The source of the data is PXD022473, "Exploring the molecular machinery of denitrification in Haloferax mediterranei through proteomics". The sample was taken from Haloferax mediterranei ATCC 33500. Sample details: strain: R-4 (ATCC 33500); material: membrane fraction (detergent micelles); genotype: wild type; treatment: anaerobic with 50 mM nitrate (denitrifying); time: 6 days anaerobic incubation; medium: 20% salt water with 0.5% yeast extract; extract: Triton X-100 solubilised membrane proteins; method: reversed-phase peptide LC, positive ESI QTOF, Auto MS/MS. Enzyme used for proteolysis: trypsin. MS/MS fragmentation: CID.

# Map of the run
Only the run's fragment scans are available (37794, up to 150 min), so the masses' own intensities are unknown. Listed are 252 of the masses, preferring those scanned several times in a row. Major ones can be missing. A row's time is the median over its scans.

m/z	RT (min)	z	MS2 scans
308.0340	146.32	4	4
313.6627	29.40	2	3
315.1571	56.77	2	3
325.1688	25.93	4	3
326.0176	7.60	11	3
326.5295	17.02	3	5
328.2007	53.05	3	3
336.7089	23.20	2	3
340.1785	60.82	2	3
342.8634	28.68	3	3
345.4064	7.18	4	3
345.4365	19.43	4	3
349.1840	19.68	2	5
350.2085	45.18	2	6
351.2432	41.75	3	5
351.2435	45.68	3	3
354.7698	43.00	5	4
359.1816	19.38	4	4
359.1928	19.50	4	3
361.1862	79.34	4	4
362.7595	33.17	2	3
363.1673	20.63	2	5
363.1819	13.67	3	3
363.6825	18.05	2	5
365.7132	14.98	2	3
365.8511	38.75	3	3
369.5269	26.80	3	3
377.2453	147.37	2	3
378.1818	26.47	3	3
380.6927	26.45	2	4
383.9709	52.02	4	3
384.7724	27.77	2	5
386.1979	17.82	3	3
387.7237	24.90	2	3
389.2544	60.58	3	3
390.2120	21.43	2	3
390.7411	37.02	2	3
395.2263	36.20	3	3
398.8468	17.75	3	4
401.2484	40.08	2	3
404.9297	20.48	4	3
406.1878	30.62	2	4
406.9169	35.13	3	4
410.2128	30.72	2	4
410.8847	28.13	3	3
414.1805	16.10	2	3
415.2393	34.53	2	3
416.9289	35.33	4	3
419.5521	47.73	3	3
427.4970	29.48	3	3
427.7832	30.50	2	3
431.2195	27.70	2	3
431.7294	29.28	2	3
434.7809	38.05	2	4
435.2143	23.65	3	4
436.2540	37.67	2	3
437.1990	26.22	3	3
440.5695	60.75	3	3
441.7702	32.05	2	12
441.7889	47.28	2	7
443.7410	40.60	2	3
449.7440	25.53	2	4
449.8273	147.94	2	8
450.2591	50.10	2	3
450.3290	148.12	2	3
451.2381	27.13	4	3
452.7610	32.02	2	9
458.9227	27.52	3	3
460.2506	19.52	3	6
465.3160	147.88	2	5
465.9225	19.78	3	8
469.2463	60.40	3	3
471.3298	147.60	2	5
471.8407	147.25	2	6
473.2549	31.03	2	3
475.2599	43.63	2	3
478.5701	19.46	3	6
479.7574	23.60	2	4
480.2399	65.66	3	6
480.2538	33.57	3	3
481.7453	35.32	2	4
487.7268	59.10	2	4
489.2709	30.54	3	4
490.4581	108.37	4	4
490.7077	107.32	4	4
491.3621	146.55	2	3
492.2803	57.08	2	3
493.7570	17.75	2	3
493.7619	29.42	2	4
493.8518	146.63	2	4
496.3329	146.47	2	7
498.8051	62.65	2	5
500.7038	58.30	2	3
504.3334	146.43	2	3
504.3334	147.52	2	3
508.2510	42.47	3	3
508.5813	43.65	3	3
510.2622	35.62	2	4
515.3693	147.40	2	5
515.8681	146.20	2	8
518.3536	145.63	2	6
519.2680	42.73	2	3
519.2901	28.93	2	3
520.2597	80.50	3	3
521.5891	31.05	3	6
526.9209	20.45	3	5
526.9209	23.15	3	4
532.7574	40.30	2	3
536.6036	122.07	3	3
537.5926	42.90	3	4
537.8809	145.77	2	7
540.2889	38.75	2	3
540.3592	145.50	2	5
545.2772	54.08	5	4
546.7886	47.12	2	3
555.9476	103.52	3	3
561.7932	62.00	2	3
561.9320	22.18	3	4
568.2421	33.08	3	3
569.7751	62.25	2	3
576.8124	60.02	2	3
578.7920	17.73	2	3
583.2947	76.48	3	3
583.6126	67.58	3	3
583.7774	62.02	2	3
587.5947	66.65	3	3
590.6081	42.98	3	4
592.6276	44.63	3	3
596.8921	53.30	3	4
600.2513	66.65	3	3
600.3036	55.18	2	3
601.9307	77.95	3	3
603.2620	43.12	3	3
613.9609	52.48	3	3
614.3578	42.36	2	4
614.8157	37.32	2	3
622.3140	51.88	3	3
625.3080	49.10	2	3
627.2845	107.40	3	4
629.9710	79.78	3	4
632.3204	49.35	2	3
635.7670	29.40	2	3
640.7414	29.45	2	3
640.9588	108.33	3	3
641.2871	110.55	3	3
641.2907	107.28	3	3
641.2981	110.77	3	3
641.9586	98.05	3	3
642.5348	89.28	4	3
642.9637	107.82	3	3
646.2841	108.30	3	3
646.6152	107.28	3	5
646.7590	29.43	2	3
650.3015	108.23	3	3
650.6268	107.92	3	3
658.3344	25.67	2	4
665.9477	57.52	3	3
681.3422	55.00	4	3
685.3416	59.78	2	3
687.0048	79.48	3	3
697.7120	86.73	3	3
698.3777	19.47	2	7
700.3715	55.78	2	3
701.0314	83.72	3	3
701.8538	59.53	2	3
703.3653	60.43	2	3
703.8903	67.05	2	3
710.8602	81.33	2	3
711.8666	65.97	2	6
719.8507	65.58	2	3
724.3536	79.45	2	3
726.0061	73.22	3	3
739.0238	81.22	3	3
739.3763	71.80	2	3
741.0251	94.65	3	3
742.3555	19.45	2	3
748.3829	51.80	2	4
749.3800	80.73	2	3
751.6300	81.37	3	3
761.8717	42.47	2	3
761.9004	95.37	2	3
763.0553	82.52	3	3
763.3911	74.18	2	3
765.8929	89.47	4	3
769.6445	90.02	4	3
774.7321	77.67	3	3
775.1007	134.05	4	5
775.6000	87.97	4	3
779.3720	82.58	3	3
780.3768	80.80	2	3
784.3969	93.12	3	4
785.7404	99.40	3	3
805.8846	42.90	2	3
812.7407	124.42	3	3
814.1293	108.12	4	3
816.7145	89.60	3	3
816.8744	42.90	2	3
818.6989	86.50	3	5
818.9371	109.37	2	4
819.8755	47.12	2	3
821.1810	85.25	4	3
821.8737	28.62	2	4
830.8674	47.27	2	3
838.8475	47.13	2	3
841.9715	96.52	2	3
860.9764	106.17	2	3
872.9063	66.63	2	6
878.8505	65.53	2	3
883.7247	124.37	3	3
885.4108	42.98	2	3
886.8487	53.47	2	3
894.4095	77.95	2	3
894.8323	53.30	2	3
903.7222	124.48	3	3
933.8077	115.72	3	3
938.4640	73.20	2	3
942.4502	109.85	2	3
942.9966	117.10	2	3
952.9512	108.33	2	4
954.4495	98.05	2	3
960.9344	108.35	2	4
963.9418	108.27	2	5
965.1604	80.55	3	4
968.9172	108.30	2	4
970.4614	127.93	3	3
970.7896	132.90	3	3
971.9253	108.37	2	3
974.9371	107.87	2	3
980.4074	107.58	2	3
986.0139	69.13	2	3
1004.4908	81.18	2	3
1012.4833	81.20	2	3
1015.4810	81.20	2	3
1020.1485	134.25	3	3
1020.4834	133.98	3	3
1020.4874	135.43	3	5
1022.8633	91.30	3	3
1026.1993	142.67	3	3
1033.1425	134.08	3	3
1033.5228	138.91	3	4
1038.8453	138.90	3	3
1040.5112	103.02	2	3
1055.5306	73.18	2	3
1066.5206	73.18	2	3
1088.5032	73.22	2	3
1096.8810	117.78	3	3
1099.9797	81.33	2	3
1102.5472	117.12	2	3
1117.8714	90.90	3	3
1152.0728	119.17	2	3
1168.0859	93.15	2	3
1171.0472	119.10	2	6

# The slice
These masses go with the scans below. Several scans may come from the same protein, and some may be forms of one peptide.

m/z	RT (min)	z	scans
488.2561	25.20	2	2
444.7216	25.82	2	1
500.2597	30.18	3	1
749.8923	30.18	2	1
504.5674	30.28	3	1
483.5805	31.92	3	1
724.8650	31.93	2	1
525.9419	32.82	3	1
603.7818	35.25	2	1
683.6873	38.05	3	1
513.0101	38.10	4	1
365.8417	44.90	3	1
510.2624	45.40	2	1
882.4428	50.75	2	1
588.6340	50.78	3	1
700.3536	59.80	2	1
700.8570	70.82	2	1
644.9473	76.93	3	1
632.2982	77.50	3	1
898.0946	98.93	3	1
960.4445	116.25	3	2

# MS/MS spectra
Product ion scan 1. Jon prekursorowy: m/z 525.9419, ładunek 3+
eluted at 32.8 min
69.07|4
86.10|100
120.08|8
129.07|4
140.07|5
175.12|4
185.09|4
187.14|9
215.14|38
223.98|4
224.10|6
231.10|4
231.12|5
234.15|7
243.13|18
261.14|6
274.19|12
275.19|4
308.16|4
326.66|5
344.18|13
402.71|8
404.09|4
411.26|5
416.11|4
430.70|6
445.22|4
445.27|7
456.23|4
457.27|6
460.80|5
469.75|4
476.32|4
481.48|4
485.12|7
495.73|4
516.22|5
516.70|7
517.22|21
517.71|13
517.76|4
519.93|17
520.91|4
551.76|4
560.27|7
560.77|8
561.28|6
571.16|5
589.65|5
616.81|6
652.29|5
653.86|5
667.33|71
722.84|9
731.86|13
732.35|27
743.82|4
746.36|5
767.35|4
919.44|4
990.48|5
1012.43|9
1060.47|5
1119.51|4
Matched peaks: 175.12 y1, 274.19 y2, 402.71 y7^2, 919.44 y8, 990.48 y9, 1119.51 y10, 560.27 y10^2, 616.81 y11^2, 667.33 y12^2, 445.22 y12^3, 731.86 y13^2, 243.13 b2, 344.18 b3, 457.27 b4, 551.76 y10-NH3^2, 722.84 y13-H2O^2, 215.14 a2, 519.93 p-H2O^3, 231.10 internal ET, 86.10 imm L/I, 560.77 y10^2 13C
First choice: IETLEADGKTDEVR
Match confidence: good
From: Glycerol kinase (glpK, I3R4Z8)

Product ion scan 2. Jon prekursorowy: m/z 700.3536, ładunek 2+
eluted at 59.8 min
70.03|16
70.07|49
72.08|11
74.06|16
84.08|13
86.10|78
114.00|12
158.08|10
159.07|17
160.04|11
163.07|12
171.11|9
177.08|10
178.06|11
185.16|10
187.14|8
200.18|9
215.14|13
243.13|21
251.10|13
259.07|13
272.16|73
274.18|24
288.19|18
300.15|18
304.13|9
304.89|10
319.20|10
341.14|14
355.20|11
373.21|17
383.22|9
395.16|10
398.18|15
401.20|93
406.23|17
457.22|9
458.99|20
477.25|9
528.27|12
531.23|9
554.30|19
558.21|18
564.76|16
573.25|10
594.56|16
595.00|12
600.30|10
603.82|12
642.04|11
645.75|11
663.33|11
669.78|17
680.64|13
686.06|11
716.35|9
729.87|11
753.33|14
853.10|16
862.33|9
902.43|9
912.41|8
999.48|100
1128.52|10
Matched peaks: 319.20 y3, 406.23 y4, 716.35 y6, 902.43 y8, 999.48 y9, 1128.52 y10, 564.76 y10^2, 159.07 b2, 272.16 b3, 401.20 b4, 243.13 internal LE, 70.07 imm P, 84.08 imm K-NH3, 86.10 imm L/I
First choice: TGLEPDAYFSATK
Match confidence: good
From: Glycerol kinase (glpK, I3R4Z8)

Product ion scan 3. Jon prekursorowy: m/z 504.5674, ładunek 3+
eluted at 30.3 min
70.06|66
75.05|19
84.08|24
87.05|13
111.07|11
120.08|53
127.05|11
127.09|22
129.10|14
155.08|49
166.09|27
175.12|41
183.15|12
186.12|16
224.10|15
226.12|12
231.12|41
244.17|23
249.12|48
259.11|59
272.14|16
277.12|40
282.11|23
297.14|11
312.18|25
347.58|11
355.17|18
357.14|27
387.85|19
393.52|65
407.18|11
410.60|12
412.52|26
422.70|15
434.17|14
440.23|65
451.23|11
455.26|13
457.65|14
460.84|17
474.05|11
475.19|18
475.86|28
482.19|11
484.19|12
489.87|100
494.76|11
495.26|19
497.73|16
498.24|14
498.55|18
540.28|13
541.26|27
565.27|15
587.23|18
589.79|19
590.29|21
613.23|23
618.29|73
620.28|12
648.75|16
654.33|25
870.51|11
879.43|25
Matched peaks: 175.12 y1, 312.18 y2, 540.28 y4, 654.33 y5, 879.43 y7, 440.23 y7^2, 497.73 y8^2, 541.26 y9^2, 589.79 y10^2, 393.52 y10^3, 618.29 y11^2, 277.12 b2, 259.11 b2-H2O, 249.12 a2, 70.06 imm P, 87.05 imm N, 120.08 imm F, 590.29 y10^2 13C
First choice: EFGPSDPQNVEHR
Match confidence: firm
From: Glycerol kinase (glpK, I3R4Z8)

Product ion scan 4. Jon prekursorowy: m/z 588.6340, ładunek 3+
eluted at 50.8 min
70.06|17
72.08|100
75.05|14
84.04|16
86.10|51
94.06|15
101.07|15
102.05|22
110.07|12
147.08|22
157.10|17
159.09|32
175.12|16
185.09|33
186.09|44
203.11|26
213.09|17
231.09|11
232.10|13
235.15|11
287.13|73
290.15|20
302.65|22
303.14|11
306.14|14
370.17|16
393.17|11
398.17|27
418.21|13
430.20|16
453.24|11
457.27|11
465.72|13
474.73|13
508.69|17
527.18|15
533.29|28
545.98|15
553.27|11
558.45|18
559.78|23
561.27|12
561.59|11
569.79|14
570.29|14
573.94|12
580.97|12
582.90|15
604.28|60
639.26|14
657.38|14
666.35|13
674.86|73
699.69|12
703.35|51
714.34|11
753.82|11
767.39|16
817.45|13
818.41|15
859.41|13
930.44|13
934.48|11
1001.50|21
Matched peaks: 175.12 y1, 290.15 y2, 418.21 y3, 604.28 y4, 703.35 y5, 1001.50 y8, 569.79 y9^2, 674.86 y11^2, 767.39 y13^2, 231.09 b2, 474.73 b9^2, 561.27 y9-NH3^2, 666.35 y11-NH3^2, 213.09 b2-H2O, 398.17 b4-H2O, 859.41 b8-H2O, 430.20 b8-H2O^2, 930.44 b9-H2O, 465.72 b9-H2O^2, 203.11 a2, 186.09 internal GQ, 287.13 internal TGQ, 70.06 imm P, 72.08 imm V, 86.10 imm L/I, 101.07 imm Q, 110.07 imm H, 159.09 imm W, 570.29 y9^2 13C
First choice: ETGQPIHNAIVWQDR
Match confidence: firm
From: Glycerol kinase (glpK, I3R4Z8)

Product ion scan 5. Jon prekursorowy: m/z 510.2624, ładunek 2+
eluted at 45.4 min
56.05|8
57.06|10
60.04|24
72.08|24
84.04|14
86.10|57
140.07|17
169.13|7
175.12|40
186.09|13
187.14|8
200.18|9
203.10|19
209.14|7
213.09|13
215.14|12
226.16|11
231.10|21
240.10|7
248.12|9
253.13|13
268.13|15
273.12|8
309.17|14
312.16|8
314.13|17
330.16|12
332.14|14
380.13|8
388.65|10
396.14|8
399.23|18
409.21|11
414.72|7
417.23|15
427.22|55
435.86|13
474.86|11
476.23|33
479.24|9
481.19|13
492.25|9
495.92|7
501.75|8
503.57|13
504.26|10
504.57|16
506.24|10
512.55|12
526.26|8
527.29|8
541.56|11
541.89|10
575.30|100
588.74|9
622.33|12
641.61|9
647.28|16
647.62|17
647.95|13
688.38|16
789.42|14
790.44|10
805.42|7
Matched peaks: 175.12 y1, 476.23 y3, 575.30 y4, 688.38 y5, 789.42 y6, 231.10 b2, 332.14 b3, 273.12 y2-NH3, 213.09 b2-H2O, 314.13 b3-H2O, 427.22 b4-H2O, 203.10 a2, 501.75 p-NH3^2, 72.08 imm V, 84.04 imm E-H2O, 86.10 imm L/I
First choice: ETTIVWDR
Match confidence: firm
From: Glycerol kinase (glpK, I3R4Z8)

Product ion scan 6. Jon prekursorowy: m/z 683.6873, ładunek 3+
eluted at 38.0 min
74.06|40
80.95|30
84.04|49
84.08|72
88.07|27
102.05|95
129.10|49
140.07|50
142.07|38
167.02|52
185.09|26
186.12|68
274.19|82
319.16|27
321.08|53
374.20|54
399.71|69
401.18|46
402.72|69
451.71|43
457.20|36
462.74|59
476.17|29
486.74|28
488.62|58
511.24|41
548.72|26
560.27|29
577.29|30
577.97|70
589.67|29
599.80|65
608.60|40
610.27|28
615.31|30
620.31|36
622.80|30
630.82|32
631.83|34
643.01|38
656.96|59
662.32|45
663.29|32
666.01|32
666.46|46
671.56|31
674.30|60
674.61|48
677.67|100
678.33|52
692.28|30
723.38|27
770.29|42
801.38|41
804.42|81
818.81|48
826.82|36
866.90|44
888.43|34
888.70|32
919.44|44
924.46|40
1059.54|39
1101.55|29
Relative to scan 1, this peptide measures about 473.24 Da heavier. Recurring here: that scan's y2, y7^2, y8 and y10^2.
Matched peaks: 274.19 y2, 374.20 y6^2, 804.42 y7, 402.72 y7^2, 919.44 y8, 560.27 y10^2, 577.97 y15^3, 1059.54 b9, 888.43 b16^2, 451.71 y8-NH3^2, 486.74 y9-H2O^2, 185.09 b2-H2O, 457.20 b4-NH3, 74.06 a1, 677.67 p-H2O^3, 102.05 imm E
First choice: TTDRIETLEADGKTDEVR
Match confidence: good
From: Glycerol kinase (glpK, I3R4Z8)

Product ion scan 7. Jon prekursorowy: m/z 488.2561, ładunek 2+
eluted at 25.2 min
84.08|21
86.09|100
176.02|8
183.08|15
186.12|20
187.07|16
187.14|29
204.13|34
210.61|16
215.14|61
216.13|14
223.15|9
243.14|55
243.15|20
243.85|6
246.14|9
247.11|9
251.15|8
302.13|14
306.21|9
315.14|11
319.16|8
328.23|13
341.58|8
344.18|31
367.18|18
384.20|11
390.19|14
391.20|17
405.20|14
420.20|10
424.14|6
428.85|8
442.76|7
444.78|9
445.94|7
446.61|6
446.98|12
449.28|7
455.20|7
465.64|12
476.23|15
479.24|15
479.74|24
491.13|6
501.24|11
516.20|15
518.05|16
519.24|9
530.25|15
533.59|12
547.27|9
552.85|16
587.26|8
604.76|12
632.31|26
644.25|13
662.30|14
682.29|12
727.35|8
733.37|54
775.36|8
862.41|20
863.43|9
Against scan 1, this peptide measures about 600.31 Da lighter. The peaks in common include that scan's b2 and b3. Shifted by that mass, divided by the ion's charge: scan 1's y12^2 to 367.18 (y7^2 here).
Matched peaks: 204.13 y2, 319.16 y3, 390.19 y4, 519.24 y5, 632.31 y6, 733.37 y7, 367.18 y7^2, 862.41 y8, 243.14 b2, 344.18 b3, 186.12 y2-H2O, 302.13 y3-NH3, 501.24 y5-H2O, 215.14 a2, 479.24 p-H2O^2, 479.74 p-NH3^2, 84.08 imm K-NH3, 86.09 imm L/I
First choice: IETLEADGK
Match confidence: firm
From: Glycerol kinase (glpK, I3R4Z8)

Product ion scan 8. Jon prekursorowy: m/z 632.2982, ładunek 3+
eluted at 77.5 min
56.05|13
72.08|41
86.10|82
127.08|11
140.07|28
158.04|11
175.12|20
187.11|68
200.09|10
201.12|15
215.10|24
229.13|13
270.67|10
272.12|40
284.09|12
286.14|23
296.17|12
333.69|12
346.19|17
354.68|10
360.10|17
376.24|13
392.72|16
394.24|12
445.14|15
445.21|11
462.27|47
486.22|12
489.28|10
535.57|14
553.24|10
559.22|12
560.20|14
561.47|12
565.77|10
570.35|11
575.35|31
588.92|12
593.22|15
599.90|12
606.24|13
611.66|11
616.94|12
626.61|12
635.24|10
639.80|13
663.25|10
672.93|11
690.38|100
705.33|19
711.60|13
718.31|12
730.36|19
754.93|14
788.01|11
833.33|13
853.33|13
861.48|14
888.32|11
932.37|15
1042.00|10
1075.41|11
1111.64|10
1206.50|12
Matched peaks: 175.12 y1, 462.27 y4, 575.35 y5, 690.38 y6, 639.80 y12^2, 705.33 y13^2, 215.10 b2, 286.14 b3, 486.22 b5, 833.33 b8, 187.11 a2, 626.61 p-NH3^3, 201.12 internal LS, 272.12 internal AEA, 72.08 imm V, 86.10 imm L/I
First choice: DVAEAMESDSGIDLSSLR
Match confidence: firm
From: Glycerol kinase (glpK, I3R4Z8)

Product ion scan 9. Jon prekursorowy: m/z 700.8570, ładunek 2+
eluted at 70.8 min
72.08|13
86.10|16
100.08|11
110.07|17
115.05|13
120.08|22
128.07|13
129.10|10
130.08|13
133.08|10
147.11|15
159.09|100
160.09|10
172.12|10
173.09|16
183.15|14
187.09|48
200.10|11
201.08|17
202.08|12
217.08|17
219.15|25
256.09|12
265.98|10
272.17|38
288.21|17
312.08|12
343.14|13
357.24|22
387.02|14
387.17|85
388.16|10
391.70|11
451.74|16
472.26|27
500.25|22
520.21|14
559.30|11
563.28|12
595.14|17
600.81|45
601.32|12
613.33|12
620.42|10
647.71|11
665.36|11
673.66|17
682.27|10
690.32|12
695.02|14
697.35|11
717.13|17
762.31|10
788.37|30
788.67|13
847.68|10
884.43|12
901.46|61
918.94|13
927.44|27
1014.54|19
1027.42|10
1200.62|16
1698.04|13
Matched peaks: 147.11 y1, 357.24 y3, 559.30 y5, 788.37 y7, 901.46 y8, 1014.54 y9, 1200.62 y10, 600.81 y10^2, 201.08 b2, 387.17 b3, 500.25 b4, 613.33 b5, 129.10 y1-H2O, 130.08 y1-NH3, 884.43 y8-NH3, 1027.42 b9-NH3, 173.09 a2, 86.10 imm L/I, 159.09 imm W
First choice: AEWILDNSDPIK
Match confidence: firm
From: Glycerol kinase (glpK, I3R4Z8)

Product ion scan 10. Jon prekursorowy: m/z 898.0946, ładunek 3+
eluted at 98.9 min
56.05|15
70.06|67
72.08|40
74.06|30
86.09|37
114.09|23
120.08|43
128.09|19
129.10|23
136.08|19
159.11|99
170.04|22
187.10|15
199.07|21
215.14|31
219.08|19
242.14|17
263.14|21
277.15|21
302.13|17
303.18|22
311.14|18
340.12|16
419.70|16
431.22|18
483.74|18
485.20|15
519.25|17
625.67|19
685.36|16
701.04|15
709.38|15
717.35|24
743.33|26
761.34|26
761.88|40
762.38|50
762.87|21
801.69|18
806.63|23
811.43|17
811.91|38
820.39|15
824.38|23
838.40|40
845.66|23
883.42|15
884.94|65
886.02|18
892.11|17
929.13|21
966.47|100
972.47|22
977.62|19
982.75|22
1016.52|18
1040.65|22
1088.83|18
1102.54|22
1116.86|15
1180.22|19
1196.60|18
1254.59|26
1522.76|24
Matched peaks: 303.18 y2, 838.40 y6, 419.70 y6^2, 966.47 y8, 1522.76 y14, 761.88 y14^2, 884.94 y16^2, 187.10 b2, 302.13 b3, 761.34 b8, 820.39 y6-H2O, 743.33 b8-H2O, 159.11 a2, 892.11 p-H2O^3, 263.14 internal VY, 311.14 internal YF, 70.06 imm P, 72.08 imm V, 74.06 imm T, 86.09 imm L/I, 120.08 imm F, 136.08 imm Y, 762.38 y14^2 13C
First choice: SVDSTDGVYFVPAFAGLGAPHWDQR
Match confidence: good
From: Glycerol kinase (glpK, I3R4Z8)

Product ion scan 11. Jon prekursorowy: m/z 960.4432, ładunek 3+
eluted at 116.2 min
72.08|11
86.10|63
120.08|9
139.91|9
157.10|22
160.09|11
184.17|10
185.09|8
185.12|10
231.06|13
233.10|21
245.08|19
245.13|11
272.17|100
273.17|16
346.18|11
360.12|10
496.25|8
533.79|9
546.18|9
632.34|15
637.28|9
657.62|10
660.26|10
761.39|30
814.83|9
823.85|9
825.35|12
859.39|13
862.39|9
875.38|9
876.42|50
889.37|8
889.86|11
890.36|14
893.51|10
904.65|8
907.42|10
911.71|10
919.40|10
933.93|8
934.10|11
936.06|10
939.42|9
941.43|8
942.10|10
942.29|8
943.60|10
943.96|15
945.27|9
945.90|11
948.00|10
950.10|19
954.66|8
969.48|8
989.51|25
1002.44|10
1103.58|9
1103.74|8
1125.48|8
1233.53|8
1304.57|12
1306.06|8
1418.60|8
Matched peaks: 272.17 y2, 632.34 y5, 761.39 y6, 876.42 y7, 989.51 y8, 233.10 b2, 346.18 b3, 1418.60 b11, 889.37 b14^2, 945.90 b15^2, 1002.44 b16^2, 1304.57 b21^2, 859.39 y7-NH3, 231.06 internal DD, 245.08 internal DE, 245.13 internal ML, 546.18 internal EWDD, 72.08 imm V, 86.10 imm L/I, 889.86 b14^2 13C
First choice: TMLFNIHDMEWDDELLDEFNVPR
Match confidence: good
From: Glycerol kinase (glpK, I3R4Z8)

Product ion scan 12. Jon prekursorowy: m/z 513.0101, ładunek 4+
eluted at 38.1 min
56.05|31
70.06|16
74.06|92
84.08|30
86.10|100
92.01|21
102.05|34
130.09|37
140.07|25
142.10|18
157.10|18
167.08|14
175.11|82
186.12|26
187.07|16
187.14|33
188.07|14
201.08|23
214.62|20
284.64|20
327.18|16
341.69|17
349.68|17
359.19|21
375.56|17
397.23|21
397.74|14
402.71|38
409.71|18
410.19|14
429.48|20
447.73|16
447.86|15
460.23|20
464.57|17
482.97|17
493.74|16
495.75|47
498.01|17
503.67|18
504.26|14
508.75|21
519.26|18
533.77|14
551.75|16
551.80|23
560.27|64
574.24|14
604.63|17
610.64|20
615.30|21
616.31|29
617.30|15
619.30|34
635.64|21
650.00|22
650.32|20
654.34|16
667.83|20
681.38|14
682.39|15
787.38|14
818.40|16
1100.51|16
Matched peaks: 619.30 y5, 402.71 y7^2, 460.23 y8^2, 495.75 y9^2, 560.27 y10^2, 616.31 y16^3, 650.00 y17^3, 787.38 y7-NH3, 551.75 y10-NH3^2, 349.68 b6-H2O^2, 74.06 a1, 508.75 p-NH3^4, 86.10 imm L/I, 102.05 imm E
First choice: TTDRIETLEADGKTDEVR
Match confidence: good
From: Glycerol kinase (glpK, I3R4Z8)

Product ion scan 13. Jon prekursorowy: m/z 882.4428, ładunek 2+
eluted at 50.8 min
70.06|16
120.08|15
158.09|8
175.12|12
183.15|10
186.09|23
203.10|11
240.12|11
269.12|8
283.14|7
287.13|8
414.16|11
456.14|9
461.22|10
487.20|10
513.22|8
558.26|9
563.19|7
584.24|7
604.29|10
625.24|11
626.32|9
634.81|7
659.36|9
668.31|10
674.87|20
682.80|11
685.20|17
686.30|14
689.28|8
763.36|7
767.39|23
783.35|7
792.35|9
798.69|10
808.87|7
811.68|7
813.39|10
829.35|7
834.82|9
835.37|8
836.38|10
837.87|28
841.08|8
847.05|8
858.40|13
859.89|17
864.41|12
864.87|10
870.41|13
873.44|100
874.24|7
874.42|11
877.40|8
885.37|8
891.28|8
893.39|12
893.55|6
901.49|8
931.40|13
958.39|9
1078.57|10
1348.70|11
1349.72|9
Same neutral mass as scan 4, at another charge and at about the same time. The peaks in common include scan 4's y1, y4, y11^2 and y13^2.
Matched peaks: 175.12 y1, 604.29 y4, 1348.70 y11, 674.87 y11^2, 767.39 y13^2, 513.22 b5, 626.32 b6, 763.36 b7, 877.40 b8, 158.09 y1-NH3, 931.40 b9-NH3, 203.10 a2, 873.44 p-H2O^2, 283.14 internal GQP, 287.13 internal TGQ, 70.06 imm P
First choice: ETGQPIHNAIVWQDR
Match confidence: firm
From: Glycerol kinase (glpK, I3R4Z8)

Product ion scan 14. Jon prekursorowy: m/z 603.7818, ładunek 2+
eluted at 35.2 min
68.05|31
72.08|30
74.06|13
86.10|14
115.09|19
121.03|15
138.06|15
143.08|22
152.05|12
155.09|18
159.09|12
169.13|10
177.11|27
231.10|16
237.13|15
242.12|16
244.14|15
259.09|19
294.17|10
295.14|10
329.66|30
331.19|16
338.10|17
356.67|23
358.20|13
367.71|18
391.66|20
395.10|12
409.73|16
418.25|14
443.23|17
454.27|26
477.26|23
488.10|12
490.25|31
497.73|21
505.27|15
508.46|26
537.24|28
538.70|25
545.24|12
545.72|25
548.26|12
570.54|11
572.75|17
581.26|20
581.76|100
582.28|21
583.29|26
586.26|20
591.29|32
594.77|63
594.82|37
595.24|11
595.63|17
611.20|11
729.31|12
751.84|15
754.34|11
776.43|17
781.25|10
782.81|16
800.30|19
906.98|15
Matched peaks: no ion series assigned
First choice: none found

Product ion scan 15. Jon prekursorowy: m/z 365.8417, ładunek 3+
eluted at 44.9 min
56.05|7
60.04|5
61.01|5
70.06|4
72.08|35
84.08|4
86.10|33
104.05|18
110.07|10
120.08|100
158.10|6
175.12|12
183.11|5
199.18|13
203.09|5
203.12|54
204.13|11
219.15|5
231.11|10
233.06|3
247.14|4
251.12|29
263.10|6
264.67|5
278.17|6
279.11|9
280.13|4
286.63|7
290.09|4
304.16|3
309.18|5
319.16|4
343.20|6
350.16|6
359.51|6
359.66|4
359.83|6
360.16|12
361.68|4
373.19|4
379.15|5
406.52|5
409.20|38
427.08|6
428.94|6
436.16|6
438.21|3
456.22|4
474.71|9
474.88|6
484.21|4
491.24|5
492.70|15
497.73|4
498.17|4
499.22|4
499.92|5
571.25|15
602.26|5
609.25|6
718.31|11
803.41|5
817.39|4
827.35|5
Matched peaks: 319.16 y3, 456.22 y4, 571.25 y5, 718.31 y6, 359.66 y6^2, 817.39 y7, 409.20 y7^2, 474.71 y8^2, 279.11 b2, 438.21 y4-H2O, 251.12 a2, 359.83 p-H2O^3, 360.16 p-NH3^3, 231.11 internal MV, 263.10 internal FD, 72.08 imm V, 84.08 imm K-NH3, 104.05 imm M, 110.07 imm H, 120.08 imm F
First choice: FMVFDHDGK
Match confidence: good
From: Glycerol kinase (glpK, I3R4Z8)

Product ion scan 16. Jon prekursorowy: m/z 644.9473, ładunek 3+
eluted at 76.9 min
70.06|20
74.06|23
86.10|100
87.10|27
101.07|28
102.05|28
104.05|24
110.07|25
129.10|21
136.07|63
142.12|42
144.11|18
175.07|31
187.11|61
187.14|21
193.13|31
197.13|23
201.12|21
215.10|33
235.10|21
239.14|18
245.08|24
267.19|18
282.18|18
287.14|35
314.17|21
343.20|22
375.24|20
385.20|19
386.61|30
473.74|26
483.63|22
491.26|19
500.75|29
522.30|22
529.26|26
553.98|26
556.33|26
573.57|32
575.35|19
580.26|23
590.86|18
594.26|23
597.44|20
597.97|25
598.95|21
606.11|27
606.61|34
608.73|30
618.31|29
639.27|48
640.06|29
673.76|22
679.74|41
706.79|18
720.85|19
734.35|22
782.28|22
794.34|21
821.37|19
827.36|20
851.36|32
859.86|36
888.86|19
Matched peaks: no ion series assigned
First choice: not identified

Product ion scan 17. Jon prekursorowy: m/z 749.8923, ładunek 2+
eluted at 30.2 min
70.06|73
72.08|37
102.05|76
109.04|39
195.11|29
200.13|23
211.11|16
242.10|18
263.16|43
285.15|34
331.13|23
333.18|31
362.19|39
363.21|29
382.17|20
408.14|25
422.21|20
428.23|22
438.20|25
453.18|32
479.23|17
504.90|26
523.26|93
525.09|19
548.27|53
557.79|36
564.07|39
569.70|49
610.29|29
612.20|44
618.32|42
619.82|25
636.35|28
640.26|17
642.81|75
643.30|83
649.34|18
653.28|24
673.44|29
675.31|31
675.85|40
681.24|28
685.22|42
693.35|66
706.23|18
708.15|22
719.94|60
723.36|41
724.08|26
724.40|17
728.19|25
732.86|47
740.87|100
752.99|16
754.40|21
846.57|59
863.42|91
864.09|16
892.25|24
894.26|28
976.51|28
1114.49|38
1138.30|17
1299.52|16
Matched peaks: 333.18 y3, 548.27 y5, 863.42 y8, 976.51 y9, 642.81 y12^2, 693.35 y13^2, 523.26 b5, 636.35 b6, 610.29 b12-H2O^2, 740.87 p-H2O^2, 422.21 internal GNHI, 72.08 imm V
First choice: LTGNHITDVTNASR
Match confidence: good
From: Glycerol kinase (glpK, I3R4Z8)

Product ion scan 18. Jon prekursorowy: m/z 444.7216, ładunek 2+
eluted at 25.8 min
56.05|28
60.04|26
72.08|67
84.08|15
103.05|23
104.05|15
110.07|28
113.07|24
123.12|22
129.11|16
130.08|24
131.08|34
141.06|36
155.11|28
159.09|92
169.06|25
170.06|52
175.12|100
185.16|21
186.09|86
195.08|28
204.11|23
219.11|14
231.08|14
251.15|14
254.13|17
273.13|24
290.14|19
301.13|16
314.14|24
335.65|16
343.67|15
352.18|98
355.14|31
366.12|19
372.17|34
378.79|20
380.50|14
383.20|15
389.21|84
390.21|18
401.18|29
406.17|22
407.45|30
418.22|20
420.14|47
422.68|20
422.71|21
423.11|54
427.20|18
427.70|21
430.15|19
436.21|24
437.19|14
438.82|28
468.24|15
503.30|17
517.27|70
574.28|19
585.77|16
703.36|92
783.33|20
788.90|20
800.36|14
Matched peaks: 175.12 y1, 290.14 y2, 389.21 y3, 517.27 y4, 703.36 y5, 352.18 y5^2, 186.09 b2, 372.17 b3, 343.67 y5-NH3^2, 800.36 y6-NH3, 169.06 b2-NH3, 355.14 b3-NH3, 436.21 p-NH3^2, 301.13 internal NW, 72.08 imm V, 159.09 imm W
First choice: ANWQVDR
Match confidence: firm
From: Glycerol kinase (glpK, I3R4Z8)

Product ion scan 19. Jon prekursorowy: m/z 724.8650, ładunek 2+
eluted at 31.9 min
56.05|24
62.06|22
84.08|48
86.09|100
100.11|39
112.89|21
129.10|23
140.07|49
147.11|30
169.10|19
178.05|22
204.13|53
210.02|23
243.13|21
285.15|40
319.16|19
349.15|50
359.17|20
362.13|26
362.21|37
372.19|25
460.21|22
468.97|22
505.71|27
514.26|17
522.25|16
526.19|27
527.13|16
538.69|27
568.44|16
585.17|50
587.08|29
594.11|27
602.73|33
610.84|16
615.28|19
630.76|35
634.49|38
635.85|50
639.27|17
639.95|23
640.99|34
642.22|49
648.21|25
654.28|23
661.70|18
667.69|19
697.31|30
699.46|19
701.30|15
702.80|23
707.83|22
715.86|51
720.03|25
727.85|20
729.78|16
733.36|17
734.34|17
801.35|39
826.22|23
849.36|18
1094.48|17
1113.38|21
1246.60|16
Matched peaks: 147.11 y1, 204.13 y2, 319.16 y3, 129.10 y1-H2O, 372.19 y4-H2O, 715.86 p-H2O^2, 84.08 imm K-NH3, 86.09 imm L/I
First choice: TTDRIETLEADGK
Match confidence: good
From: Glycerol kinase (glpK, I3R4Z8)

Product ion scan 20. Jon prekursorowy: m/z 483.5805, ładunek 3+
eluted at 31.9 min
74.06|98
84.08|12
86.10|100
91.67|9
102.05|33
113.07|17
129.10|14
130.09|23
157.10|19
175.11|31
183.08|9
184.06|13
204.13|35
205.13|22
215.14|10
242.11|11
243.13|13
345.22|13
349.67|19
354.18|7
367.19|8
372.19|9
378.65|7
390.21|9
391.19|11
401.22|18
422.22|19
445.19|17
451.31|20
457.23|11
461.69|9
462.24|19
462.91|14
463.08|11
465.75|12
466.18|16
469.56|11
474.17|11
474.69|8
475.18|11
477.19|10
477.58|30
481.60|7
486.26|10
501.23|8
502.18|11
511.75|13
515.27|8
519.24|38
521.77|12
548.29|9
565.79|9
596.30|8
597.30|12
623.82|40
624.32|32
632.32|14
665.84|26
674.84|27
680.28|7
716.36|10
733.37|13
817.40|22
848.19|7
Relative to scan 7, the neutral mass is about 473.22 Da heavier. Shared peaks include that scan's y2, y5, y6, y7 and y7^2. Shifted by that mass: scan 7's b2 to 716.36 (b6 here), b3 to 817.40 (b7 here).
Matched peaks: 74.06 y1^2, 204.13 y2, 519.24 y5, 632.32 y6, 733.37 y7, 367.19 y7^2, 623.82 y11^2, 716.36 b6, 817.40 b7, 465.75 b8^2, 565.79 b10^2, 130.09 y1-NH3, 372.19 y4-H2O, 501.23 y5-H2O, 665.84 y12-NH3^2, 349.67 b6-H2O^2, 457.23 b8-NH3^2, 175.11 a2, 477.58 p-H2O^3, 215.14 internal TL, 84.08 imm K-NH3, 86.10 imm L/I, 102.05 imm E
First choice: TTDRIETLEADGK
Match confidence: firm
From: Glycerol kinase (glpK, I3R4Z8)

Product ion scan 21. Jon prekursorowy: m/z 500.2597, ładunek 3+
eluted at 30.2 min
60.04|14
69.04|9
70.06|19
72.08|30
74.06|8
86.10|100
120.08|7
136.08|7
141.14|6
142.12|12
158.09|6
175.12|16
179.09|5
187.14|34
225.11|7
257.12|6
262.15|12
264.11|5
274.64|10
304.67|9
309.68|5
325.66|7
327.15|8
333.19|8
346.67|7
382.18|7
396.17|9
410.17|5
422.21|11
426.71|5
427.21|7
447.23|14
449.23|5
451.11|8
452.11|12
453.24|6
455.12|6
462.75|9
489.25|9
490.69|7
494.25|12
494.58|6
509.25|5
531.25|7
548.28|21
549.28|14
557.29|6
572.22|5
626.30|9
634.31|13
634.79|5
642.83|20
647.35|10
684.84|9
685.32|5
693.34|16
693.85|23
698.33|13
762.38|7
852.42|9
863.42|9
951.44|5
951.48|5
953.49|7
The same neutral mass as scan 17, in a different charge state and at about the same time. The peaks in common include that scan's y3, y5, y8, y12^2 and y13^2.
Matched peaks: 175.12 y1, 262.15 y2, 333.19 y3, 447.23 y4, 548.28 y5, 274.64 y5^2, 647.35 y6, 762.38 y7, 863.42 y8, 557.29 y10^2, 642.83 y12^2, 693.34 y13^2, 852.42 b8, 426.71 b8^2, 951.48 b9, 531.25 y5-NH3, 634.31 y12-NH3^2, 684.84 y13-NH3^2, 187.14 a2, 494.25 p-H2O^3, 494.58 p-NH3^3, 422.21 internal GNHI, 60.04 imm S, 72.08 imm V, 74.06 imm T, 86.10 imm L/I, 693.85 y13^2 13C
First choice: LTGNHITDVTNASR
Match confidence: firm
From: Glycerol kinase (glpK, I3R4Z8)

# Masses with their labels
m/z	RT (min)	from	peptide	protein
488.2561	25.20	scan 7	IETLEADGK	glpK
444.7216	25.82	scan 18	ANWQVDR	glpK
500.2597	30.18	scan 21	LTGNHITDVTNASR	glpK
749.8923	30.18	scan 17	LTGNHITDVTNASR	glpK
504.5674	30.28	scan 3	EFGPSDPQNVEHR	glpK
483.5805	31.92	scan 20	TTDRIETLEADGK	glpK
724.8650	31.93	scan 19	TTDRIETLEADGK	glpK
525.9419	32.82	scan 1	IETLEADGKTDEVR	glpK
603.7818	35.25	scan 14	unlabelled	-
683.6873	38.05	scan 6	TTDRIETLEADGKTDEVR	glpK
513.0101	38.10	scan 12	TTDRIETLEADGKTDEVR	glpK
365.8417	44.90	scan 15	FMVFDHDGK	glpK
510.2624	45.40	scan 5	ETTIVWDR	glpK
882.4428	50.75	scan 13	ETGQPIHNAIVWQDR	glpK
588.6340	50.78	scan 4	ETGQPIHNAIVWQDR	glpK
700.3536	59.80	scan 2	TGLEPDAYFSATK	glpK
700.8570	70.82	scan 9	AEWILDNSDPIK	glpK
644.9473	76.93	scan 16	unlabelled	-
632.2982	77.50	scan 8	DVAEAMESDSGIDLSSLR	glpK
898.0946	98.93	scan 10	SVDSTDGVYFVPAFAGLGAPHWDQR	glpK
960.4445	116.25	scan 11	TMLFNIHDMEWDDELLDEFNVPR	glpK

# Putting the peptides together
- Scans 1, 2, 3, 4, 5, 6, 7, 8, 9, 10, 11, 12, 13, 15, 17, 18, 19, 20 and 21: 15 peptides of Glycerol kinase (glpK, I3R4Z8). These scans cover residues 19-27, 85-107, 109-126, 129-153, 184-220, 346-370, 401-418 and 473-492 of its 512 residues.